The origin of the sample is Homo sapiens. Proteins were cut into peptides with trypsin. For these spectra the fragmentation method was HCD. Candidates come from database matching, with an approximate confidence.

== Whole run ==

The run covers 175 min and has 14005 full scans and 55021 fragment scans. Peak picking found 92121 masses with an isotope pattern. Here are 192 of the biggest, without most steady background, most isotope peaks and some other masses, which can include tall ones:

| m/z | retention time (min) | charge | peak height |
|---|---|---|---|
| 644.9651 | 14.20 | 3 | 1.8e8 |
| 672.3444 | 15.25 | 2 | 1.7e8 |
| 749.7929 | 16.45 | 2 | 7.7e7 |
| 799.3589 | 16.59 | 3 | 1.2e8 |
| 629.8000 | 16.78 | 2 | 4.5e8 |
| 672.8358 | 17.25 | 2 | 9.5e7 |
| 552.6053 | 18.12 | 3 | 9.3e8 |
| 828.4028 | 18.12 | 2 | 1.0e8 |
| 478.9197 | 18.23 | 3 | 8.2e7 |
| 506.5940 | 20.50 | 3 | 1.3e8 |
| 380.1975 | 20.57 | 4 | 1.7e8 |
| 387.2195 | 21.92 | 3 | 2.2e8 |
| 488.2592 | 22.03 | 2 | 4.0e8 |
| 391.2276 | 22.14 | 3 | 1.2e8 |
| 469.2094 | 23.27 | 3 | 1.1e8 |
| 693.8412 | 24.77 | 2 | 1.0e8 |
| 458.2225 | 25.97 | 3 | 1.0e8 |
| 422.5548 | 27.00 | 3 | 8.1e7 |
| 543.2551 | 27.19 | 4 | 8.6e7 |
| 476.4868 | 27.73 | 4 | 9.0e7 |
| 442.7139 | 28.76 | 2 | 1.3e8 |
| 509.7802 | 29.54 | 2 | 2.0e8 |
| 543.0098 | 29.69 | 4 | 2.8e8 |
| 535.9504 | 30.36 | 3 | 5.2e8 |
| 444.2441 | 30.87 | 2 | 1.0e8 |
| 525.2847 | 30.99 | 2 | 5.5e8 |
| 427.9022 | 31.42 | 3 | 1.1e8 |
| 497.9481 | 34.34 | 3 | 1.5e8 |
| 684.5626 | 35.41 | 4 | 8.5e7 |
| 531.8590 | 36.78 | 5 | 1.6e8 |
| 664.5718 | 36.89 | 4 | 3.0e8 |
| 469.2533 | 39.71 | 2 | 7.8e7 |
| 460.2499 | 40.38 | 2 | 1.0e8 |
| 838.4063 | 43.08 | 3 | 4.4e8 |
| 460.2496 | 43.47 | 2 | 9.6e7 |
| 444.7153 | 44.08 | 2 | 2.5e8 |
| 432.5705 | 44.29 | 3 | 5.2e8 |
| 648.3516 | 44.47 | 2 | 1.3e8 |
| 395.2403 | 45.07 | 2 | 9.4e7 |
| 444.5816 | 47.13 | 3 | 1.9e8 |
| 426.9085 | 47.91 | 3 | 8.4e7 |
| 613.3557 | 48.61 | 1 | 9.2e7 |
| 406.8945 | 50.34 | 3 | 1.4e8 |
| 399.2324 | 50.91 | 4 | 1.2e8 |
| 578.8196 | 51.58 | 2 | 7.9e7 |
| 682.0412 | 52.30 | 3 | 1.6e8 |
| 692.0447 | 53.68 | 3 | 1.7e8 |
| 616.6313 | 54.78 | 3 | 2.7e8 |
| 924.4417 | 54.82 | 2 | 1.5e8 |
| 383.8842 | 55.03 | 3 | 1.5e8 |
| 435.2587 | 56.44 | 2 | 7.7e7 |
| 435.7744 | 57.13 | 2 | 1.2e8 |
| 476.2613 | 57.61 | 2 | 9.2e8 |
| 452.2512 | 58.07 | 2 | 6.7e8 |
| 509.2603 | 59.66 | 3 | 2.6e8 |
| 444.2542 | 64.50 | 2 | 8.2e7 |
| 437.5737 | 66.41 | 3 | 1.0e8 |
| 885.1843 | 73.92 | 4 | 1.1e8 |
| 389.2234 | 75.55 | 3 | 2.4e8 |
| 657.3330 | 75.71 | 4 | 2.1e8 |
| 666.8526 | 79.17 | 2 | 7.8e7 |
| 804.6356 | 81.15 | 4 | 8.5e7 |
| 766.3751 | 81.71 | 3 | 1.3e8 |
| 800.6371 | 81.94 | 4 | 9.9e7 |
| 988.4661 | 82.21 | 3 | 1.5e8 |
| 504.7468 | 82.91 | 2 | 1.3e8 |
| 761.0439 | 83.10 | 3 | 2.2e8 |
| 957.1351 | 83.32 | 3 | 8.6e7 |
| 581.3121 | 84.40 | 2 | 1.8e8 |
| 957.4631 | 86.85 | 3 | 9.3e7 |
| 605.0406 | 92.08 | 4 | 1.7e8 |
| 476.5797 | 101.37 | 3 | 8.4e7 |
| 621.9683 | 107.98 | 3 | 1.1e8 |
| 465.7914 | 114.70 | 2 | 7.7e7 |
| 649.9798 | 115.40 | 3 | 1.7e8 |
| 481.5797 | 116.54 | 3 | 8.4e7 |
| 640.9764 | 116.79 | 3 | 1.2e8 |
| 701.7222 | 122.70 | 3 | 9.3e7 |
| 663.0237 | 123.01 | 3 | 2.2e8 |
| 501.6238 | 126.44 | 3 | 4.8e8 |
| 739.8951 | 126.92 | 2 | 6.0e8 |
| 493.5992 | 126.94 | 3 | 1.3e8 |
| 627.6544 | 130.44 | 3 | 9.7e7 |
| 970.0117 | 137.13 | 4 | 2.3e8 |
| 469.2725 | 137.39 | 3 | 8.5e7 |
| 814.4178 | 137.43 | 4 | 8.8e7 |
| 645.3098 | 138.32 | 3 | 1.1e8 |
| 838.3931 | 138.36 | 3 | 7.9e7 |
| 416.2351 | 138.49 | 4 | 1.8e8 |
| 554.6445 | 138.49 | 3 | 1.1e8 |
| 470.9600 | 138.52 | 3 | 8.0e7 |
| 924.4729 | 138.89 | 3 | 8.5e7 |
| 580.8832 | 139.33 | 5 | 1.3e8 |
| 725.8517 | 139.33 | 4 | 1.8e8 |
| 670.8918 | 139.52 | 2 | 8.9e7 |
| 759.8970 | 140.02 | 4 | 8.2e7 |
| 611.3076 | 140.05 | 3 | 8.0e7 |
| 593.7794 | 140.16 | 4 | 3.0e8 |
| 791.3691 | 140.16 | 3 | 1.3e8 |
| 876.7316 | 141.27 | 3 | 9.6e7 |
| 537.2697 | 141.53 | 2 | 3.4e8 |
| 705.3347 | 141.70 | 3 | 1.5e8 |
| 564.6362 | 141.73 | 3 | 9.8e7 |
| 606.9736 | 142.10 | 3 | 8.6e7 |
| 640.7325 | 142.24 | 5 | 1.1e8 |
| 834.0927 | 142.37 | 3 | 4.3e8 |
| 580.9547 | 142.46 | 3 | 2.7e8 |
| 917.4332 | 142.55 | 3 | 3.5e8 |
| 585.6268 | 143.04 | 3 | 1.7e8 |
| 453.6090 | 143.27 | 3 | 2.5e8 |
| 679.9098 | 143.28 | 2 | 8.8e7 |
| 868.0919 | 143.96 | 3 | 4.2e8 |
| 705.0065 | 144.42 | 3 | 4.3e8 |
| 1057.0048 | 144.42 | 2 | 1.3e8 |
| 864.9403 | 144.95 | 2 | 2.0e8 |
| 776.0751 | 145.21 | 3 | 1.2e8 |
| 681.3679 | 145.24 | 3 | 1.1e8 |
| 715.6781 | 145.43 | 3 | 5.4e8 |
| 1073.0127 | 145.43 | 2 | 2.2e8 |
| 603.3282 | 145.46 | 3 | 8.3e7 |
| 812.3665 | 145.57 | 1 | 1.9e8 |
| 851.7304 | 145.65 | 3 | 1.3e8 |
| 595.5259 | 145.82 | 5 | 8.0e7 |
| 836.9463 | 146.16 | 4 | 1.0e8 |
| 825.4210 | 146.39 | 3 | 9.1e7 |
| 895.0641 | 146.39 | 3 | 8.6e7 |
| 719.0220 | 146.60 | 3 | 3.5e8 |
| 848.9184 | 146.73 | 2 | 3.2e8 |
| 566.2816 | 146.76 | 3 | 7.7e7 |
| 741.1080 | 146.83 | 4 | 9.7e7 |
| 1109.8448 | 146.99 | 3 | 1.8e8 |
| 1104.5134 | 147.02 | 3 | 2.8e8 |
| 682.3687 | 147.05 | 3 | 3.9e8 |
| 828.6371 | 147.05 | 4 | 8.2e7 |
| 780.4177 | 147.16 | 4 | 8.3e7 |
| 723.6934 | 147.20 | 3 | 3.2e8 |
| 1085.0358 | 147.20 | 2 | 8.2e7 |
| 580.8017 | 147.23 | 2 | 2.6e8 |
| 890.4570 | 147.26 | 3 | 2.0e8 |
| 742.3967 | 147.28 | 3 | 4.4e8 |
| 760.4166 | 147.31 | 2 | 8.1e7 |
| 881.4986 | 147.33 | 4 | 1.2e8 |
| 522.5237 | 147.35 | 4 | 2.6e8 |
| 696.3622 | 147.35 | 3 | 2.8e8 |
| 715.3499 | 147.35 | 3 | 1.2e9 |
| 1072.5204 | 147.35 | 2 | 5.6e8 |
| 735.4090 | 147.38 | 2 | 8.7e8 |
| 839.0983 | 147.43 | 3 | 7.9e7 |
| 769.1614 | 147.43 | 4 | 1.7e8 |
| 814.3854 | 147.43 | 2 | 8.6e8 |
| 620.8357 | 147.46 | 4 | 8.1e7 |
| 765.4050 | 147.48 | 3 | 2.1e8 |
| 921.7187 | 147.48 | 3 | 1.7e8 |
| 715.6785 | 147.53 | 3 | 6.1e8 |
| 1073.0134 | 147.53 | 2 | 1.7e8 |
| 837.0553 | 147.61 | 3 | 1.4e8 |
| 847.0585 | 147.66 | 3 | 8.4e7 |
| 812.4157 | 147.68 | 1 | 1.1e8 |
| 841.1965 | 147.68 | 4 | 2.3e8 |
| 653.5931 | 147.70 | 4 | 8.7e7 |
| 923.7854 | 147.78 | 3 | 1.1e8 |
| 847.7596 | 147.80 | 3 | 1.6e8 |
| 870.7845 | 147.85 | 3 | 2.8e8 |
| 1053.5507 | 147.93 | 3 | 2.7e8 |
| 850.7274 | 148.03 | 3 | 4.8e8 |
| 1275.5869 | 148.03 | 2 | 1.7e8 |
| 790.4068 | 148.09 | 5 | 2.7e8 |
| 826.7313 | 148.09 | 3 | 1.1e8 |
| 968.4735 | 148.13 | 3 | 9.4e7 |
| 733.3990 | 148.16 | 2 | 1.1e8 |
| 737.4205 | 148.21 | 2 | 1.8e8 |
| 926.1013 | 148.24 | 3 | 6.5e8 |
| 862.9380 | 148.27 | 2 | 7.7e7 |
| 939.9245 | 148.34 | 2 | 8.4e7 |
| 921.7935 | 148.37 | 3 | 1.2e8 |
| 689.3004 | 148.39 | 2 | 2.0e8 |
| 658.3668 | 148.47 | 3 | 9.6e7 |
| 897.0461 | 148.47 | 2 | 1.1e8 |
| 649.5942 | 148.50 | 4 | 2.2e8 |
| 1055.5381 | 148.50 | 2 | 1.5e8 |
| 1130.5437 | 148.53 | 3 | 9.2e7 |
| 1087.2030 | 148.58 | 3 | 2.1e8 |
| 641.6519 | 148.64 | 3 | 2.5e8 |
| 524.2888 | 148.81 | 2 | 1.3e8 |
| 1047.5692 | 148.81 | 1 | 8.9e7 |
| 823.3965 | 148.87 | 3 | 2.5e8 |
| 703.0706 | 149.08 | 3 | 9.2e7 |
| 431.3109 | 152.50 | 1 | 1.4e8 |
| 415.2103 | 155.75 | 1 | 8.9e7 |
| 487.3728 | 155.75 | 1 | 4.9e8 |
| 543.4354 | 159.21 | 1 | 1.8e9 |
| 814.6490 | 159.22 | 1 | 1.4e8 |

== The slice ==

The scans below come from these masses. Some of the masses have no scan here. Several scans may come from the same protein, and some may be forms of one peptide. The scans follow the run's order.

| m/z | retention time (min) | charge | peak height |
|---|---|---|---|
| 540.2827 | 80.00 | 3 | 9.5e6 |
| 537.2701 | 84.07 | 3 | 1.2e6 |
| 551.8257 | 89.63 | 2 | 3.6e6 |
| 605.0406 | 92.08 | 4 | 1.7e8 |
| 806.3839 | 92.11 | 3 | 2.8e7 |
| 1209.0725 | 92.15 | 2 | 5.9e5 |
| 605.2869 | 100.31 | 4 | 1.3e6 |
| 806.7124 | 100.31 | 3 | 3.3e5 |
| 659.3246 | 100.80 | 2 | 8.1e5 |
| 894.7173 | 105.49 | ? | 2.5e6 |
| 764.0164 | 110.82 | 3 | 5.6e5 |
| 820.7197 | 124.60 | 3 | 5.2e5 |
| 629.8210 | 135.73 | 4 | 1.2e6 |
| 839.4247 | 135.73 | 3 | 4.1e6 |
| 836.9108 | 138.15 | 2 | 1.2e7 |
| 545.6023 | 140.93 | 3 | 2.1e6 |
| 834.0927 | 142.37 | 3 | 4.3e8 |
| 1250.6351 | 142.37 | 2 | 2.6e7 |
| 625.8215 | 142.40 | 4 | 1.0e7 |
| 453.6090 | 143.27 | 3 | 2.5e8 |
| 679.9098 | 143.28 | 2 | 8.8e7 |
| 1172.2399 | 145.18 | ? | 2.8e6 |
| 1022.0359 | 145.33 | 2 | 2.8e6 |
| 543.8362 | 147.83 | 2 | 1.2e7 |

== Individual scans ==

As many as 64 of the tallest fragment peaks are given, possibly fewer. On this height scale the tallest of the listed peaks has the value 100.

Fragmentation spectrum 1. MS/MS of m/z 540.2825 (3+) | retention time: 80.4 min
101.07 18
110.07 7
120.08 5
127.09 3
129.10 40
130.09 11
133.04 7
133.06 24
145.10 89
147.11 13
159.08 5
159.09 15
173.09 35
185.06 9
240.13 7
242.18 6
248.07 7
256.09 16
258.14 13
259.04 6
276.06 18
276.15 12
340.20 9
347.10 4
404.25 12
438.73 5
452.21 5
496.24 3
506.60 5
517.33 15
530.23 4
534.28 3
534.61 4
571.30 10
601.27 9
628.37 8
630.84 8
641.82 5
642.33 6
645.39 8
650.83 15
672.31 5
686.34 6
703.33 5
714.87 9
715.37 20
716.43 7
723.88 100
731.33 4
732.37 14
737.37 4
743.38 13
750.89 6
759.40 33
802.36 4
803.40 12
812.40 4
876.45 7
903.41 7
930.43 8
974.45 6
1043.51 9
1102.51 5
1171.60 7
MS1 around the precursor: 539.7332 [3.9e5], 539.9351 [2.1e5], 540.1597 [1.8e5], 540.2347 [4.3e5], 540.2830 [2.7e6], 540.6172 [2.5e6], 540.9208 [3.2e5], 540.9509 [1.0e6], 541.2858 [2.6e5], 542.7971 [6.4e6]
Peak labels: 147.11 is y1, 276.15 is y2, 404.25 is y3, 517.33 is y4, 645.39 is y5, 716.43 is y6, 876.45 is y7, 438.73 is y7^2+, 496.24 is y8^2+, 630.84 is y10^2+, 723.88 is y11^2+, 759.40 is y12^2+, 506.60 is y12^3+, 173.09 is b2, 743.38 is b6, 903.41 is b7, 452.21 is b7^2+, 974.45 is b8, 1102.51 is b9, 129.10 is y1-18, 130.09 is y1-17, 258.14 is y2-18, 714.87 is y11-18^2+, 715.37 is y11-17^2+, 750.89 is y12-17^2+, 145.10 is a2, 534.28 is p-18^3+, 534.61 is p-17^3+, 242.18 is internal LK, 248.07 is internal DC(cam)-28, 276.06 is internal DC(cam), 347.10 is internal DC(cam)A, 571.30 is internal WRLD, 101.07 is immonium Q, 133.04 is immonium C(cam), 159.09 is immonium W
Leading candidate: TAWRLDC(cam)AQLKEK
ID confidence: very high
Lower-ranked matches: none found
From: 2',3'-cyclic-nucleotide 3'-phosphodiesterase (CNP, P09543)

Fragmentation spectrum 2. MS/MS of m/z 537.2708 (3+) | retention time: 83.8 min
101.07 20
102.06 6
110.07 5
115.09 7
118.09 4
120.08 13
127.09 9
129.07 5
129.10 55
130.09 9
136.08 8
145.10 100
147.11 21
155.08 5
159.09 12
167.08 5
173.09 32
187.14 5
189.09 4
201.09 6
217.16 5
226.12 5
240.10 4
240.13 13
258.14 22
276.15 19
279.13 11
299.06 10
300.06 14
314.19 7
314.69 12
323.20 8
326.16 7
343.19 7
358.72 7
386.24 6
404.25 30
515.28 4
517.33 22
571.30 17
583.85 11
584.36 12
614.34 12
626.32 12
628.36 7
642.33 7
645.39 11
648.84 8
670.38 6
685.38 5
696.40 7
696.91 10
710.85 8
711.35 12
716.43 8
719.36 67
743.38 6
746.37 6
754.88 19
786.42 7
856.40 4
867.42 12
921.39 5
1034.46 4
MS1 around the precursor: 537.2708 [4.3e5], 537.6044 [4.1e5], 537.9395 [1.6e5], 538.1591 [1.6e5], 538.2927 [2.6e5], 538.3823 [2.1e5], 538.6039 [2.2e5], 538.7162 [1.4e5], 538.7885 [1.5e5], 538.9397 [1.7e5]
Relative to scan 1, the neutral mass is about 9.04 Da lighter. The peaks in common include that scan's b2, b6, y1, y2, y3, y4, y5 and y6. Shifted by that mass, divided by the ion's charge: that scan's y7 to 867.42, y10^2+ to 626.32, y11^2+ to 719.36, y12^2+ to 754.88.
Peak labels: 147.11 is y1, 276.15 is y2, 404.25 is y3, 517.33 is y4, 645.39 is y5, 323.20 is y5^2+, 716.43 is y6, 358.72 is y6^2+, 867.42 is y7, 626.32 is y10^2+, 719.36 is y11^2+, 754.88 is y12^2+, 173.09 is b2, 515.28 is b4, 258.14 is b4^2+, 628.36 is b5, 314.69 is b5^2+, 743.38 is b6, 129.10 is y1-18, 130.09 is y1-17, 386.24 is y3-18, 314.19 is y5-18^2+, 710.85 is y11-17^2+, 746.37 is y12-17^2+, 155.08 is b2-18, 145.10 is a2, 343.19 is internal WR, 571.30 is internal WRLD, 101.07 is immonium Q, 102.06 is immonium E, 159.09 is immonium W, 711.35 is y11-17^2+ 13C
Leading candidate: TAWRLDC(triox)AQLKEK
ID confidence: high
Lower-ranked matches: none found
From: 2',3'-cyclic-nucleotide 3'-phosphodiesterase (CNP, P09543)

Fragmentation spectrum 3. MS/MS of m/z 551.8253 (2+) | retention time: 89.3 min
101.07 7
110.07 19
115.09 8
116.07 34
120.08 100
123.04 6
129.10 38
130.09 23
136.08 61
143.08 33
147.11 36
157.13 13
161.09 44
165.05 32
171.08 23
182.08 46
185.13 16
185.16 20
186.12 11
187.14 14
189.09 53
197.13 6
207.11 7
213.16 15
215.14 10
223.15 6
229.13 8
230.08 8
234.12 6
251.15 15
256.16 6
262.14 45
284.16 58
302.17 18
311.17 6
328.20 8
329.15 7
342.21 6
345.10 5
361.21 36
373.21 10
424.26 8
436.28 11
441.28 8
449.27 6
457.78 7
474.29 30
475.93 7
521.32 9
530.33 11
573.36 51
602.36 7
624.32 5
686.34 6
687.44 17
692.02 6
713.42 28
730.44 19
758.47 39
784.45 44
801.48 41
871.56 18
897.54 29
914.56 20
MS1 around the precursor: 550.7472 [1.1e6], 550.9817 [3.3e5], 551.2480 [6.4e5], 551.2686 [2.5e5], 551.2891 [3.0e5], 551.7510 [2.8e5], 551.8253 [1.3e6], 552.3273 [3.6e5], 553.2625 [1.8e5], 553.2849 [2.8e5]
Peak labels: 147.11 is y1, 262.14 is y2, 361.21 is y3, 474.29 is y4, 573.36 is y5, 730.44 is y6, 801.48 is y7, 914.56 is y8, 457.78 is y8^2+, 189.09 is b2, 302.17 is b3, 373.21 is b4, 129.10 is y1-18, 130.09 is y1-17, 713.42 is y6-17, 784.45 is y7-17, 897.54 is y8-17, 449.27 is y8-17^2+, 171.08 is b2-18, 284.16 is b3-18, 161.09 is a2, 157.13 is internal LA-28, 185.13 is internal LA, 185.16 is internal VI-28, 187.14 is internal TL-28, 197.13 is internal TL-18, 213.16 is internal VI, 215.14 is internal TL, 229.13 is internal AR(cit), 328.20 is internal AR(cit)V, 342.21 is internal LAR(cit), 441.28 is internal LAR(cit)V
Leading candidate: STLAR(cit)VIVDK
ID confidence: high
Lower-ranked matches: none found
From: 2',3'-cyclic-nucleotide 3'-phosphodiesterase (CNP, P09543)

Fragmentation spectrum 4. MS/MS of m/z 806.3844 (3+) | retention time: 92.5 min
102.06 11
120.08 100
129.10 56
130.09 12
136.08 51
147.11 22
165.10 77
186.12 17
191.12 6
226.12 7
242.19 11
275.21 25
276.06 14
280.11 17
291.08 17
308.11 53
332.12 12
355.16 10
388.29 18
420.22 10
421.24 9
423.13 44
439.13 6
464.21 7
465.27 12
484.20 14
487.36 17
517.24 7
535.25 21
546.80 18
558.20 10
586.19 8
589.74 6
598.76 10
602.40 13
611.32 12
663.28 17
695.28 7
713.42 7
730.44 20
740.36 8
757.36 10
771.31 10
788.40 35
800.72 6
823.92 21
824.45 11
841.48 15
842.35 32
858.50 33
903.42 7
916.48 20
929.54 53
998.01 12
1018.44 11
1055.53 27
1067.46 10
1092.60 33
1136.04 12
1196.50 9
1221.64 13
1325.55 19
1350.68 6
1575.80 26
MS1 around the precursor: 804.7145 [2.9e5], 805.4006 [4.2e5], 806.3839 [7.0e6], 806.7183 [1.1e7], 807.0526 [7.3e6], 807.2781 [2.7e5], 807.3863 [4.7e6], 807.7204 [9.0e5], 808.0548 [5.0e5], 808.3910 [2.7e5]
Peak labels: 147.11 is y1, 275.21 is y2, 388.29 is y3, 487.36 is y4, 730.44 is y6, 858.50 is y7, 929.54 is y8, 465.27 is y8^2+, 1092.60 is y9, 546.80 is y9^2+, 1221.64 is y10, 611.32 is y10^2+, 1350.68 is y11, 1575.80 is y14, 788.40 is y14^2+, 823.92 is y15^2+, 916.48 is y17^2+, 998.01 is y18^2+, 1055.53 is y19^2+, 757.36 is y20^3+, 308.11 is b2, 423.13 is b3, 586.19 is b4, 771.31 is b6, 842.35 is b7, 1067.46 is b10, 1196.50 is b11, 598.76 is b11^2+, 1325.55 is b12, 663.28 is b12^2+, 129.10 is y1-18, 130.09 is y1-17, 713.42 is y6-17, 841.48 is y7-17, 421.24 is y7-17^2+, 589.74 is b11-18^2+, 280.11 is a2, 558.20 is a4, 186.12 is internal GK, 226.12 is internal APG, 242.19 is internal LK, 276.06 is internal C(cam)D, 355.16 is internal PGAE, 420.22 is internal YGKA, 439.13 is internal C(cam)DY, 464.21 is internal DYGK, 484.20 is internal PGAEE, 102.06 is immonium E, 120.08 is immonium F, 136.08 is immonium Y
Leading candidate: FC(cam)DYGKAPGAEEYAQQDVLKK
ID confidence: very high
Lower-ranked matches: none found
From: 2',3'-cyclic-nucleotide 3'-phosphodiesterase (CNP, P09543)

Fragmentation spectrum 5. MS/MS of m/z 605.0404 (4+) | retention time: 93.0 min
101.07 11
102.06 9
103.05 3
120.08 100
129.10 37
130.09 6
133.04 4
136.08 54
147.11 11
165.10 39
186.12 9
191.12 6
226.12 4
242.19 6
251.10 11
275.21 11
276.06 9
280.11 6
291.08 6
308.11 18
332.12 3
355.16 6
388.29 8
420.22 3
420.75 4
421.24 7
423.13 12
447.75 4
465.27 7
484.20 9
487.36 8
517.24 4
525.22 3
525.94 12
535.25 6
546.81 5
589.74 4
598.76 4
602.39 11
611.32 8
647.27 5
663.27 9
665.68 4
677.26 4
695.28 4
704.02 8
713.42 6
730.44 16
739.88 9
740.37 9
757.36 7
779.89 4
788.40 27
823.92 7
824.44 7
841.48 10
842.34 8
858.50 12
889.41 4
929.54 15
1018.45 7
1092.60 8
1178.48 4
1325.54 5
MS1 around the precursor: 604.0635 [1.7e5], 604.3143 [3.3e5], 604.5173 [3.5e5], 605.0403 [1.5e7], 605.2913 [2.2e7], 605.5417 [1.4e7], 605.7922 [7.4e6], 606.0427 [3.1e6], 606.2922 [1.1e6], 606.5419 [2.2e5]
The same neutral mass as scan 4, in a different charge state. The peaks in common include scan 4's y8, y8^2+, y9, y9^2+, y10^2+, y14^2+, y15^2+ and y20^3+.
Peak labels: 147.11 is y1, 275.21 is y2, 388.29 is y3, 487.36 is y4, 602.39 is y5, 730.44 is y6, 858.50 is y7, 929.54 is y8, 465.27 is y8^2+, 1092.60 is y9, 546.81 is y9^2+, 611.32 is y10^2+, 739.88 is y13^2+, 788.40 is y14^2+, 525.94 is y14^3+, 823.92 is y15^2+, 665.68 is y18^3+, 704.02 is y19^3+, 757.36 is y20^3+, 308.11 is b2, 423.13 is b3, 842.34 is b7, 598.76 is b11^2+, 1325.54 is b12, 663.27 is b12^2+, 129.10 is y1-18, 130.09 is y1-17, 713.42 is y6-17, 841.48 is y7-17, 420.75 is y7-18^2+, 421.24 is y7-17^2+, 779.89 is y14-17^2+, 1178.48 is b11-18, 280.11 is a2, 186.12 is internal GK, 226.12 is internal APG, 242.19 is internal LK, 276.06 is internal C(cam)D, 355.16 is internal PGAE, 420.22 is internal YGKA, 484.20 is internal PGAEE, 647.27 is internal PGAEEY, 101.07 is immonium Q, 102.06 is immonium E, 120.08 is immonium F, 133.04 is immonium C(cam), 136.08 is immonium Y
Leading candidate: FC(cam)DYGKAPGAEEYAQQDVLKK
ID confidence: very high
Lower-ranked matches: none found
From: 2',3'-cyclic-nucleotide 3'-phosphodiesterase (CNP, P09543)

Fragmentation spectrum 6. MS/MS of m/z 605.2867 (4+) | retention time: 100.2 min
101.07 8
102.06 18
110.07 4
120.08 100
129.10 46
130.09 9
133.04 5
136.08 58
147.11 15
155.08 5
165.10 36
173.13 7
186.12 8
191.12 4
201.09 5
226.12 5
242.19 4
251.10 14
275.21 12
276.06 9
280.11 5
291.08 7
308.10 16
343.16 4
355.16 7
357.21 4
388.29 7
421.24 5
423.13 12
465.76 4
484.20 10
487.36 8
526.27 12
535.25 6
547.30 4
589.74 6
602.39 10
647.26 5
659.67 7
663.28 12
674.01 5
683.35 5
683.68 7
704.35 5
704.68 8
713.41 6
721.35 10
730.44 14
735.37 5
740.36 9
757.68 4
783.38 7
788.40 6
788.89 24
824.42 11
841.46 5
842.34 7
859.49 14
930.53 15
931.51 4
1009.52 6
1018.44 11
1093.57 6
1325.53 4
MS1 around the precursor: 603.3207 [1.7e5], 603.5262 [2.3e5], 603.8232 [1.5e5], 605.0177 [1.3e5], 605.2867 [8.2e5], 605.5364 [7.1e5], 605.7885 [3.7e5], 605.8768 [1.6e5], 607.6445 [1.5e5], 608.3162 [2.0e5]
Relative to scan 5, this peptide measures about 0.99 Da heavier. Recurring here: that scan's b12, b12^2+, y1, y2, y3, y4, y5 and y6. Moved by the same mass, divided by the ion's charge: that scan's y7 to 859.49, y8 to 930.53, y8^2+ to 465.76, y9 to 1093.57, y9^2+ to 547.30.
Peak labels: 147.11 is y1, 275.21 is y2, 388.29 is y3, 487.36 is y4, 602.39 is y5, 730.44 is y6, 859.49 is y7, 930.53 is y8, 465.76 is y8^2+, 1093.57 is y9, 547.30 is y9^2+, 740.36 is y13^2+, 788.89 is y14^2+, 526.27 is y14^3+, 824.42 is y15^2+, 704.35 is y19^3+, 757.68 is y20^3+, 308.10 is b2, 423.13 is b3, 842.34 is b7, 1325.53 is b12, 663.28 is b12^2+, 129.10 is y1-18, 130.09 is y1-17, 713.41 is y6-17, 357.21 is y6-17^2+, 841.46 is y7-18, 421.24 is y7-18^2+, 589.74 is b11-18^2+, 280.11 is a2, 155.08 is internal PG, 186.12 is internal GK, 201.09 is internal AE, 226.12 is internal APG, 242.19 is internal LK, 276.06 is internal C(cam)D, 343.16 is internal QDV, 355.16 is internal PGAE, 484.20 is internal PGAEE, 647.26 is internal PGAEEY, 101.07 is immonium Q, 102.06 is immonium E, 120.08 is immonium F, 133.04 is immonium C(cam), 136.08 is immonium Y, 704.68 is y19^3+ 13C
Leading candidate: FC(cam)DYGKAPGAEEYAQ(deam)QDVLKK
ID confidence: very high
Lower-ranked matches: none found
From: 2',3'-cyclic-nucleotide 3'-phosphodiesterase (CNP, P09543)

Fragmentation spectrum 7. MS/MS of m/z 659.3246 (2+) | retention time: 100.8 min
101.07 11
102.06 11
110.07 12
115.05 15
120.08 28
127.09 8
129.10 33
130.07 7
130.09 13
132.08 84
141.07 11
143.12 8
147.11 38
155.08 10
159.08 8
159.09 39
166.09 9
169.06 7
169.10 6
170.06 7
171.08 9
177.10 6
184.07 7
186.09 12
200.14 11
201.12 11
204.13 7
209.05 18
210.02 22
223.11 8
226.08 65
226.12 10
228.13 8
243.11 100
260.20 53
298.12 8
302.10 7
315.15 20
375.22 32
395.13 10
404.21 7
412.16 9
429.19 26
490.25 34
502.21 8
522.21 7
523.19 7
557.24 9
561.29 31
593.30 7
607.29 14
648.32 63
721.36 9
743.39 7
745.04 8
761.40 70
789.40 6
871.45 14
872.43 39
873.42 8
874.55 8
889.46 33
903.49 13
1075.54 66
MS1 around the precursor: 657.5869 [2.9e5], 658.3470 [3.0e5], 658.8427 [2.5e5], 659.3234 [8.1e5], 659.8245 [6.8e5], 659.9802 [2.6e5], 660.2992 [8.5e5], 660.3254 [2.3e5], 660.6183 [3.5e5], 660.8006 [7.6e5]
Peak labels: 147.11 is y1, 260.20 is y2, 375.22 is y3, 490.25 is y4, 561.29 is y5, 648.32 is y6, 761.40 is y7, 889.46 is y8, 1075.54 is y9, 243.11 is b2, 429.19 is b3, 557.24 is b4, 129.10 is y1-18, 130.09 is y1-17, 743.39 is y7-18, 871.45 is y8-18, 872.43 is y8-17, 593.30 is y10-18^2+, 226.08 is b2-17, 412.16 is b3-17, 141.07 is internal SA-18, 159.08 is internal SA, 201.12 is internal LS, 302.10 is internal ADD, 315.15 is internal QW, 101.07 is immonium Q, 159.09 is immonium W
Leading candidate: NQWQLSADDLK
ID confidence: very high
Lower-ranked matches: none found
From: 2',3'-cyclic-nucleotide 3'-phosphodiesterase (CNP, P09543)

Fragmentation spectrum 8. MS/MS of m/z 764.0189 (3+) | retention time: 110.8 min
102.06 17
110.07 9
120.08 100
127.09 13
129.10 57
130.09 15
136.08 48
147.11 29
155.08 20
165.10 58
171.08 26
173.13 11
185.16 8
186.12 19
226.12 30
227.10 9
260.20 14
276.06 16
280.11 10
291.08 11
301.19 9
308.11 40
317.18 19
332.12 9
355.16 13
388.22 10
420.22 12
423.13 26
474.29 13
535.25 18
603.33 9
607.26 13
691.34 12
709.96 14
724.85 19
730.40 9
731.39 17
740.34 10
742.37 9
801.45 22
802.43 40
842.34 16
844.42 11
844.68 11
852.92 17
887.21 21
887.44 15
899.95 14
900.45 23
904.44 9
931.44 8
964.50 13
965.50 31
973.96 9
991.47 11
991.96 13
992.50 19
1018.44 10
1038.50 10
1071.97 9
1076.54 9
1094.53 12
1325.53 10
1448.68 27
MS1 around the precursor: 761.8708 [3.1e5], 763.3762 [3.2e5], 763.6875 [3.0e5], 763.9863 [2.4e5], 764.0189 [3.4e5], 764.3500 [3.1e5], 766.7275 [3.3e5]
Against scan 6, this peptide measures about 128.08 Da lighter. Shared peaks include that scan's b2, b3, b7, b12 and y1. Moved by the same mass, divided by the ion's charge: scan 6's y8 to 802.43 (y7 here), y9 to 965.50 (y8 here), y14^2+ to 724.85 (y13^2+ here).
Peak labels: 147.11 is y1, 260.20 is y2, 474.29 is y4, 603.33 is y5, 731.39 is y6, 802.43 is y7, 965.50 is y8, 1094.53 is y9, 1448.68 is y13, 724.85 is y13^2+, 852.92 is y16^2+, 991.96 is y18^2+, 1071.97 is y19^2+, 308.11 is b2, 423.13 is b3, 842.34 is b7, 1325.53 is b12, 129.10 is y1-18, 130.09 is y1-17, 1076.54 is y9-18, 844.42 is y16-17^2+, 280.11 is a2, 127.09 is internal PG-28, 155.08 is internal PG, 186.12 is internal GK, 226.12 is internal APG, 276.06 is internal C(cam)D, 355.16 is internal PGAE, 420.22 is internal YGKA, 102.06 is immonium E, 120.08 is immonium F, 136.08 is immonium Y
Leading candidate: FC(cam)DYGKAPGAEEYAQQ(deam)DVLK
ID confidence: high
Lower-ranked matches: FC(cam)DYGKAPGAEEYAQ(deam)QDVLK - very low
The fragments leave the site open.
From: 2',3'-cyclic-nucleotide 3'-phosphodiesterase (CNP, P09543)

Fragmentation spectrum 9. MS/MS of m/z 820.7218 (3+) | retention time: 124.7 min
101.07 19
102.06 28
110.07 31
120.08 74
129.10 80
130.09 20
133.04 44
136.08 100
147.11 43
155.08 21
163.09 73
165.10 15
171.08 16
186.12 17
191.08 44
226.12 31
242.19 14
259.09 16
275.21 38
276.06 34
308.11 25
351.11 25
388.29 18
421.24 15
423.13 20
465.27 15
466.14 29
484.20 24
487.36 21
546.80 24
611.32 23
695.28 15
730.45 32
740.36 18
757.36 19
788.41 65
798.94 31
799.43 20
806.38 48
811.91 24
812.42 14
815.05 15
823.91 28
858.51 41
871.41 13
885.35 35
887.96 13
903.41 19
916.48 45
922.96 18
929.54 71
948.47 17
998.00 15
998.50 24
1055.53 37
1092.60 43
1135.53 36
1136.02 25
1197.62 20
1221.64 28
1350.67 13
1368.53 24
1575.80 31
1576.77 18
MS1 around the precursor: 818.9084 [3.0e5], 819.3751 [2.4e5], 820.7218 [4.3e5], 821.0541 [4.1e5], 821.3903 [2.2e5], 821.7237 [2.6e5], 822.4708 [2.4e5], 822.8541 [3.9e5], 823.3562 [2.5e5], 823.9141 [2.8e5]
Compared with scan 5, the neutral mass is about 43.01 Da heavier. The peaks in common include scan 5's y8, y8^2+, y9, y9^2+, y10^2+, y14^2+, y15^2+ and y20^3+. Shifted by that mass: that scan's b2 to 351.11, b3 to 466.14, b7 to 885.35, b12 to 1368.53.
Peak labels: 147.11 is y1, 275.21 is y2, 388.29 is y3, 487.36 is y4, 730.45 is y6, 858.51 is y7, 929.54 is y8, 465.27 is y8^2+, 1092.60 is y9, 546.80 is y9^2+, 1221.64 is y10, 611.32 is y10^2+, 1350.67 is y11, 1575.80 is y14, 788.41 is y14^2+, 823.91 is y15^2+, 887.96 is y16^2+, 916.48 is y17^2+, 998.00 is y18^2+, 1055.53 is y19^2+, 1135.53 is y20^2+, 757.36 is y20^3+, 191.08 is b1, 351.11 is b2, 466.14 is b3, 885.35 is b7, 1368.53 is b12, 129.10 is y1-18, 130.09 is y1-17, 421.24 is y7-17^2+, 163.09 is a1, 815.05 is p-17^3+, 155.08 is internal PG, 186.12 is internal GK, 226.12 is internal APG, 242.19 is internal LK, 259.09 is internal EE, 276.06 is internal C(cam)D, 484.20 is internal PGAEE, 101.07 is immonium Q, 102.06 is immonium E, 120.08 is immonium F, 133.04 is immonium C(cam), 136.08 is immonium Y, 998.50 is y18^2+ 13C
Leading candidate: (carb)-FC(cam)DYGKAPGAEEYAQQDVLKK
ID confidence: moderate
Lower-ranked matches: none found
From: 2',3'-cyclic-nucleotide 3'-phosphodiesterase (CNP, P09543), if the peptide is right

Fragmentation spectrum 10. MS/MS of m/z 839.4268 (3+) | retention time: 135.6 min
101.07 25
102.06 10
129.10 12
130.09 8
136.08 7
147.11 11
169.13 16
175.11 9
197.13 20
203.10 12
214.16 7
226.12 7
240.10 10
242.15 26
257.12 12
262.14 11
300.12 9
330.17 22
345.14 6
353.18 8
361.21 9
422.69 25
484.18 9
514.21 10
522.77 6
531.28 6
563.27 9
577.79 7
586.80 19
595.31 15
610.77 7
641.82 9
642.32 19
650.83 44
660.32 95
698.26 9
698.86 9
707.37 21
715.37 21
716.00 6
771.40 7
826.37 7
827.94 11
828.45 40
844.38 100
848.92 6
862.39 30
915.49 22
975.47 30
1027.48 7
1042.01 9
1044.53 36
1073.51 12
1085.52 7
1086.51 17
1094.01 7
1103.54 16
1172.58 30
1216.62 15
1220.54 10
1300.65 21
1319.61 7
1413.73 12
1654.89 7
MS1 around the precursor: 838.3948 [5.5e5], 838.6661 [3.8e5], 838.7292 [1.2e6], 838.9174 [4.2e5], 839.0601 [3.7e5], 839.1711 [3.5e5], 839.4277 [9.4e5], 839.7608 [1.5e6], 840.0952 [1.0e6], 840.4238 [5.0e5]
Peak labels: 147.11 is y1, 262.14 is y2, 361.21 is y3, 563.27 is y5, 660.32 is y6, 862.39 is y7, 975.47 is y8, 1103.54 is y9, 1216.62 is y10, 203.10 is b2, 715.37 is b7, 828.45 is b8, 915.49 is b9, 1044.53 is b10, 522.77 is b10^2+, 1172.58 is b11, 586.80 is b11^2+, 1300.65 is b12, 650.83 is b12^2+, 1413.73 is b13, 707.37 is b13^2+, 771.40 is b14^2+, 1654.89 is b15, 827.94 is b15^2+, 129.10 is y1-18, 130.09 is y1-17, 844.38 is y7-18, 422.69 is y7-18^2+, 1085.52 is y9-18, 1086.51 is y9-17, 577.79 is b11-18^2+, 641.82 is b12-18^2+, 698.86 is b13-17^2+, 175.11 is a2, 214.16 is internal QL-28, 242.15 is internal QL, 257.12 is internal QQ, 300.12 is internal PSD, 330.17 is internal ELS, 345.14 is internal SEQ, 514.21 is internal PSDVD, 101.07 is immonium Q, 102.06 is immonium E
Leading candidate: TTGARVELSEQQLQLW(ox)PSDVDK
ID confidence: high
Lower-ranked matches: none found
From: 2',3'-cyclic-nucleotide 3'-phosphodiesterase (CNP, P09543)

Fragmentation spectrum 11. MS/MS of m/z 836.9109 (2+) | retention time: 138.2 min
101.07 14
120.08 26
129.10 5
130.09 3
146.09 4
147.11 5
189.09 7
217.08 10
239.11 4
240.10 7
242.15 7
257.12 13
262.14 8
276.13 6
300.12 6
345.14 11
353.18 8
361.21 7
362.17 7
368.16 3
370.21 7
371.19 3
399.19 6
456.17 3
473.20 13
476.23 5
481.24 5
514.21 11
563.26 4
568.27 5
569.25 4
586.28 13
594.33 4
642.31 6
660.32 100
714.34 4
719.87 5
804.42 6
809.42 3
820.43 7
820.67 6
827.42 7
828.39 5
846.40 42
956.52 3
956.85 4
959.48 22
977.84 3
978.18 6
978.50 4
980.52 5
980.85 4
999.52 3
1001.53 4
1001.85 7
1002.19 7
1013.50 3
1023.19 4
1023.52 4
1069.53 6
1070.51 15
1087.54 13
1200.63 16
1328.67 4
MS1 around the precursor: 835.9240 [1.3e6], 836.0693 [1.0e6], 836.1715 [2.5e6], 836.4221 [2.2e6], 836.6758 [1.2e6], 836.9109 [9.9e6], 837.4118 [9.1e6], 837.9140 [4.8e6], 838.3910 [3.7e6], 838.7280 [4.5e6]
Compared with scan 10, this peptide measures about 843.45 Da lighter. Shared peaks include that scan's y1, y2, y3, y5 and y6.
Peak labels: 147.11 is y1, 262.14 is y2, 361.21 is y3, 476.23 is y4, 563.26 is y5, 660.32 is y6, 846.40 is y7, 959.48 is y8, 1087.54 is y9, 1200.63 is y10, 1328.67 is y11, 217.08 is b2, 345.14 is b3, 473.20 is b4, 586.28 is b5, 714.34 is b6, 827.42 is b7, 1013.50 is b8, 129.10 is y1-18, 130.09 is y1-17, 642.31 is y6-18, 1069.53 is y9-18, 1070.51 is y9-17, 719.87 is y12-18^2+, 456.17 is b4-17, 568.27 is b5-18, 569.25 is b5-17, 809.42 is b7-18, 189.09 is a2, 828.39 is p-17^2+, 242.15 is internal QL, 257.12 is internal QQ, 300.12 is internal PSD, 370.21 is internal QQL, 399.19 is internal PSDV, 514.21 is internal PSDVD, 101.07 is immonium Q
Leading candidate: SEQQLQLWPSDVDK
ID confidence: very high
Lower-ranked matches: none found
From: 2',3'-cyclic-nucleotide 3'-phosphodiesterase (CNP, P09543)

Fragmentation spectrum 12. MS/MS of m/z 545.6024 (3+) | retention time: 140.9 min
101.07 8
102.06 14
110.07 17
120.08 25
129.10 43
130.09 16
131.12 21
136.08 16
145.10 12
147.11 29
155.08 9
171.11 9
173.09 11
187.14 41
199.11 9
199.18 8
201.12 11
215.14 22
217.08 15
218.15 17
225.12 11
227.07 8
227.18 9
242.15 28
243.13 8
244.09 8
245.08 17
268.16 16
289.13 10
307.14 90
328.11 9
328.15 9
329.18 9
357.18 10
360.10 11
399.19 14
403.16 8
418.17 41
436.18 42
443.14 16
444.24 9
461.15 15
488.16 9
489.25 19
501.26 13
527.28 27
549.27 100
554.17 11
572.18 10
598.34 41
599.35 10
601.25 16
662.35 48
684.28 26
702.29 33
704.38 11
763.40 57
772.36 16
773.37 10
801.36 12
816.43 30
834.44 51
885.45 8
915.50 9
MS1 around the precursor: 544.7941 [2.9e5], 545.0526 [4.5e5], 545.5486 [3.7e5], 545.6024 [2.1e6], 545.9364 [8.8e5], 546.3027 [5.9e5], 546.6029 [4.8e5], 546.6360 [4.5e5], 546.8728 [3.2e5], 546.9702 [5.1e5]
Peak labels: 147.11 is y1, 307.14 is y2, 436.18 is y3, 549.27 is y4, 662.35 is y5, 763.40 is y6, 834.44 is y7, 242.15 is b2, 357.18 is b3, 601.25 is b5, 702.29 is b6, 801.36 is b7, 129.10 is y1-18, 130.09 is y1-17, 289.13 is y2-18, 418.17 is y3-18, 816.43 is y7-18, 915.50 is y8-18, 225.12 is b2-17, 684.28 is b6-18, 329.18 is a3, 145.10 is internal AT-28, 155.08 is internal AT-18, 171.11 is internal VA, 173.09 is internal AT, 187.14 is internal TL-28, 199.18 is internal LL-28, 201.12 is internal TV, 215.14 is internal TL, 217.08 is internal DT, 227.07 is internal DE-18, 227.18 is internal LL, 243.13 is internal LE, 244.09 is internal QD, 245.08 is internal DE, 360.10 is internal DED, 403.16 is internal LEC(cam), 461.15 is internal DEDT, 488.16 is internal QDED, 101.07 is immonium Q, 102.06 is immonium E
Leading candidate: LQDEDTVATLLEC(cam)K
ID confidence: very high
Lower-ranked matches: none found
From: 2',3'-cyclic-nucleotide 3'-phosphodiesterase (CNP, P09543)

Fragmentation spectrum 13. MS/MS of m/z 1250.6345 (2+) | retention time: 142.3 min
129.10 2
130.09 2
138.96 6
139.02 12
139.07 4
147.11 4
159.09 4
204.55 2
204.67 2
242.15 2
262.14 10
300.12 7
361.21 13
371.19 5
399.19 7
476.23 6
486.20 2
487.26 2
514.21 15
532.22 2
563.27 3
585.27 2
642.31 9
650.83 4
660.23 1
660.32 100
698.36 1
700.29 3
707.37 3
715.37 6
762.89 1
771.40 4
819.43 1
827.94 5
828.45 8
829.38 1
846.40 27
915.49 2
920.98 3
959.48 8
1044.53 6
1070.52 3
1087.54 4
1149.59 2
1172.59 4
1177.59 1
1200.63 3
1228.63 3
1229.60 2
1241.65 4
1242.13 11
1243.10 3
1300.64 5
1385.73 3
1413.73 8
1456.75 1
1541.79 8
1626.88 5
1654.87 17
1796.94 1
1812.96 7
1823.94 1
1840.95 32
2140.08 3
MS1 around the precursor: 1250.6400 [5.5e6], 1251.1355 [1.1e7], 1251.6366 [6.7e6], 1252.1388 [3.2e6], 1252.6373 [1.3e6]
Against scan 10, the neutral mass is about 16.00 Da lighter. Shared peaks include scan 10's b14^2+, b15, b15^2+, y1, y2, y3, y5 and y6. Moved by the same mass: that scan's y7 to 846.40, y8 to 959.48, y9 to 1087.54, y10 to 1200.63.
Peak labels: 147.11 is y1, 262.14 is y2, 361.21 is y3, 476.23 is y4, 563.27 is y5, 660.32 is y6, 846.40 is y7, 959.48 is y8, 1087.54 is y9, 1200.63 is y10, 1456.75 is y12, 1149.59 is y20^2+, 487.26 is b5, 715.37 is b7, 828.45 is b8, 915.49 is b9, 1044.53 is b10, 1172.59 is b11, 1300.64 is b12, 650.83 is b12^2+, 1413.73 is b13, 707.37 is b13^2+, 1541.79 is b14, 771.40 is b14^2+, 1654.87 is b15, 827.94 is b15^2+, 1840.95 is b16, 920.98 is b16^2+, 2140.08 is b19, 129.10 is y1-18, 130.09 is y1-17, 642.31 is y6-18, 698.36 is b13-18^2+, 762.89 is b14-17^2+, 819.43 is b15-17^2+, 1385.73 is a13, 1626.88 is a15, 1812.96 is a16, 1242.13 is p-17^2+, 242.15 is internal QL, 300.12 is internal PSD, 399.19 is internal PSDV, 486.20 is internal WPSD, 514.21 is internal PSDVD, 159.09 is immonium W
Leading candidate: TTGARVELSEQQLQLWPSDVDK
ID confidence: very high
Lower-ranked matches: none found
From: 2',3'-cyclic-nucleotide 3'-phosphodiesterase (CNP, P09543)

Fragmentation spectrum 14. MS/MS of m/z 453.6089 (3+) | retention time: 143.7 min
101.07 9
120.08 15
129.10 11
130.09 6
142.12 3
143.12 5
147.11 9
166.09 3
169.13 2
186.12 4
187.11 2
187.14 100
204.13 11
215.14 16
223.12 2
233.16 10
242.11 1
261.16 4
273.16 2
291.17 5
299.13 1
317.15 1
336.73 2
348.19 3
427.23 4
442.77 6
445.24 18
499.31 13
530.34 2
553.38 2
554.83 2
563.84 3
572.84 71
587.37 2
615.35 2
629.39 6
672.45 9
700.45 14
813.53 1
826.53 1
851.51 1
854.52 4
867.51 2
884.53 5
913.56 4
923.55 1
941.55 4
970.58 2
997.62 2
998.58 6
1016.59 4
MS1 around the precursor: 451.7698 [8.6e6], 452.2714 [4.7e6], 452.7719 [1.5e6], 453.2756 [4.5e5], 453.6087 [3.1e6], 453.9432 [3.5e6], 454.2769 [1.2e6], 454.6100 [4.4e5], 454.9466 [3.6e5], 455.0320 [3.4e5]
Peak labels: 147.11 is y1, 204.13 is y2, 291.17 is y3, 348.19 is y4, 445.24 is y5, 223.12 is y5^2+, 615.35 is y7, 884.53 is y9, 442.77 is y9^2+, 997.62 is y10, 499.31 is y10^2+, 572.84 is y11^2+, 629.39 is y12^2+, 215.14 is b2, 129.10 is y1-18, 130.09 is y1-17, 186.12 is y2-18, 187.11 is y2-17, 273.16 is y3-18, 166.09 is y4-17^2+, 427.23 is y5-18, 867.51 is y9-17, 563.84 is y11-18^2+, 187.14 is a2, 233.16 is internal LF-28, 242.11 is internal PGS, 261.16 is internal LF, 299.13 is internal PGSG, 530.34 is internal FILR, 120.08 is immonium F
Leading candidate: TLFILRGLPGSGK
ID confidence: very high
Lower-ranked matches: none found
From: 2',3'-cyclic-nucleotide 3'-phosphodiesterase (CNP, P09543)

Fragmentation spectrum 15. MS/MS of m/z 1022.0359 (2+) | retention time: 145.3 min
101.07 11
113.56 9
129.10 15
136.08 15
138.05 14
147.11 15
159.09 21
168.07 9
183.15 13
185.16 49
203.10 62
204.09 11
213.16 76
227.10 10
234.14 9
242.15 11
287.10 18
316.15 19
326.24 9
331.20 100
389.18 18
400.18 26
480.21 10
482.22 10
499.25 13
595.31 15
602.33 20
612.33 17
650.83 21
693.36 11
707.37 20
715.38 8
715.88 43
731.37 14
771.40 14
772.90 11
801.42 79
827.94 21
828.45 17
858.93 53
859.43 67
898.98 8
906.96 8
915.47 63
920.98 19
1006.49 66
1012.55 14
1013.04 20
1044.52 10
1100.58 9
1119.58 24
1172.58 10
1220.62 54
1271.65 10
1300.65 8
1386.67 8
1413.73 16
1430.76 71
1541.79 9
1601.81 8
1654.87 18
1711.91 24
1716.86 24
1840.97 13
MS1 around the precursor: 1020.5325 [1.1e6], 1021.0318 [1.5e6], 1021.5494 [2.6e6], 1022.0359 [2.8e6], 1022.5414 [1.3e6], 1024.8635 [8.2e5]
Compared with scan 13, the neutral mass is about 457.20 Da lighter. Shared peaks include scan 13's b13, b13^2+, b14, b14^2+, b15, b15^2+, b16 and b16^2+.
Peak labels: 389.18 is y3, 203.10 is b2, 715.38 is b7, 828.45 is b8, 1044.52 is b10, 1172.58 is b11, 1300.65 is b12, 650.83 is b12^2+, 1413.73 is b13, 707.37 is b13^2+, 1541.79 is b14, 771.40 is b14^2+, 1654.87 is b15, 827.94 is b15^2+, 1840.97 is b16, 920.98 is b16^2+, 499.25 is internal EQQL, 101.07 is immonium Q, 159.09 is immonium W
Leading candidate: TTGARVELSEQQLQLWPS
ID confidence: high
Lower-ranked matches: none found
From: 2',3'-cyclic-nucleotide 3'-phosphodiesterase (CNP, P09543)

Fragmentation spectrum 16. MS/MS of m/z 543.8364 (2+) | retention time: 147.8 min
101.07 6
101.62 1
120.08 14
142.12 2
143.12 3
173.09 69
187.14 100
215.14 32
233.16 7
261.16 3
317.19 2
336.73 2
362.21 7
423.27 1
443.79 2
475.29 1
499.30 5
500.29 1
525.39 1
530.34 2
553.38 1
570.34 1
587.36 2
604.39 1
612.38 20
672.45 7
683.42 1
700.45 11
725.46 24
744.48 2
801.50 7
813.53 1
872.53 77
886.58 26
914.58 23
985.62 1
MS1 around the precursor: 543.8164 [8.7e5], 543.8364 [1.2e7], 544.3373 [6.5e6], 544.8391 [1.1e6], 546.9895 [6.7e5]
Against scan 14, this peptide measures about 272.15 Da lighter. Recurring here: scan 14's b2. Shifted by that mass: scan 14's y5 to 173.09 (y2 here), y9 to 612.38 (y6 here), y10 to 725.46 (y7 here).
Peak labels: 173.09 is y2, 499.30 is y5, 612.38 is y6, 725.46 is y7, 872.53 is y8, 985.62 is y9, 215.14 is b2, 362.21 is b3, 475.29 is b4, 744.48 is b6, 801.50 is b7, 914.58 is b8, 187.14 is a2, 886.58 is a8, 233.16 is internal LF-28, 261.16 is internal LF, 530.34 is internal FILR, 120.08 is immonium F
Leading candidate: TLFILRGLPG
ID confidence: very high
Lower-ranked matches: none found
From: 2',3'-cyclic-nucleotide 3'-phosphodiesterase (CNP, P09543)

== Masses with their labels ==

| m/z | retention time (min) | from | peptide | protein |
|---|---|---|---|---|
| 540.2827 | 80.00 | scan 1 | TAWRLDC(cam)AQLKEK | CNP |
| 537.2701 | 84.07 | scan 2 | TAWRLDC(triox)AQLKEK | CNP |
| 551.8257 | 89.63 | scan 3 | STLAR(cit)VIVDK | CNP |
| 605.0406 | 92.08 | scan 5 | FC(cam)DYGKAPGAEEYAQQDVLKK | CNP |
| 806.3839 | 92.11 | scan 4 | FC(cam)DYGKAPGAEEYAQQDVLKK | CNP |
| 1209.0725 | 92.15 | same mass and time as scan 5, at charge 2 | FC(cam)DYGKAPGAEEYAQQDVLKK | CNP |
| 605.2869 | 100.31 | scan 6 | FC(cam)DYGKAPGAEEYAQ(deam)QDVLKK | CNP |
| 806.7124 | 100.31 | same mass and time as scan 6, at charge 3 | FC(cam)DYGKAPGAEEYAQ(deam)QDVLKK | CNP |
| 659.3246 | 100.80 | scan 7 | NQWQLSADDLK | CNP |
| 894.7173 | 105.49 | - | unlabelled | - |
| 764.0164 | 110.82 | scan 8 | FC(cam)DYGKAPGAEEYAQQ(deam)DVLK (site uncertain) | CNP |
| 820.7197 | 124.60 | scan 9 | (carb)-FC(cam)DYGKAPGAEEYAQQDVLKK (uncertain) | CNP, if the peptide is right |
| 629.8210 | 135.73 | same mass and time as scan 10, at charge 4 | TTGARVELSEQQLQLW(ox)PSDVDK | CNP |
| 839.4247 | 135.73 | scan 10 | TTGARVELSEQQLQLW(ox)PSDVDK | CNP |
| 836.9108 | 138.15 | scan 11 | SEQQLQLWPSDVDK | CNP |
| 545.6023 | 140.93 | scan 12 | LQDEDTVATLLEC(cam)K | CNP |
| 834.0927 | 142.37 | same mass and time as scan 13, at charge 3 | TTGARVELSEQQLQLWPSDVDK | CNP |
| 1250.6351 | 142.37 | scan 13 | TTGARVELSEQQLQLWPSDVDK | CNP |
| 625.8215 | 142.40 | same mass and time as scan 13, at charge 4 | TTGARVELSEQQLQLWPSDVDK | CNP |
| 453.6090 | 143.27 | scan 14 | TLFILRGLPGSGK | CNP |
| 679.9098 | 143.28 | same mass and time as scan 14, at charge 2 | TLFILRGLPGSGK | CNP |
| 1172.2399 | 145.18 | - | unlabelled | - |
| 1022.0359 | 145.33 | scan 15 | TTGARVELSEQQLQLWPS | CNP |
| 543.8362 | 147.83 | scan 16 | TLFILRGLPG | CNP |

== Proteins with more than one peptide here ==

- Scans 1, 2, 3, 4, 5, 6, 7, 8, 10, 11, 12, 13, 14, 15 and 16: 11 peptides of 2',3'-cyclic-nucleotide 3'-phosphodiesterase (CNP, P09543). These scans cover residues 37-73, 152-175, 256-276 and 295-316 of its 421 residues. Scan 9 may belong here too.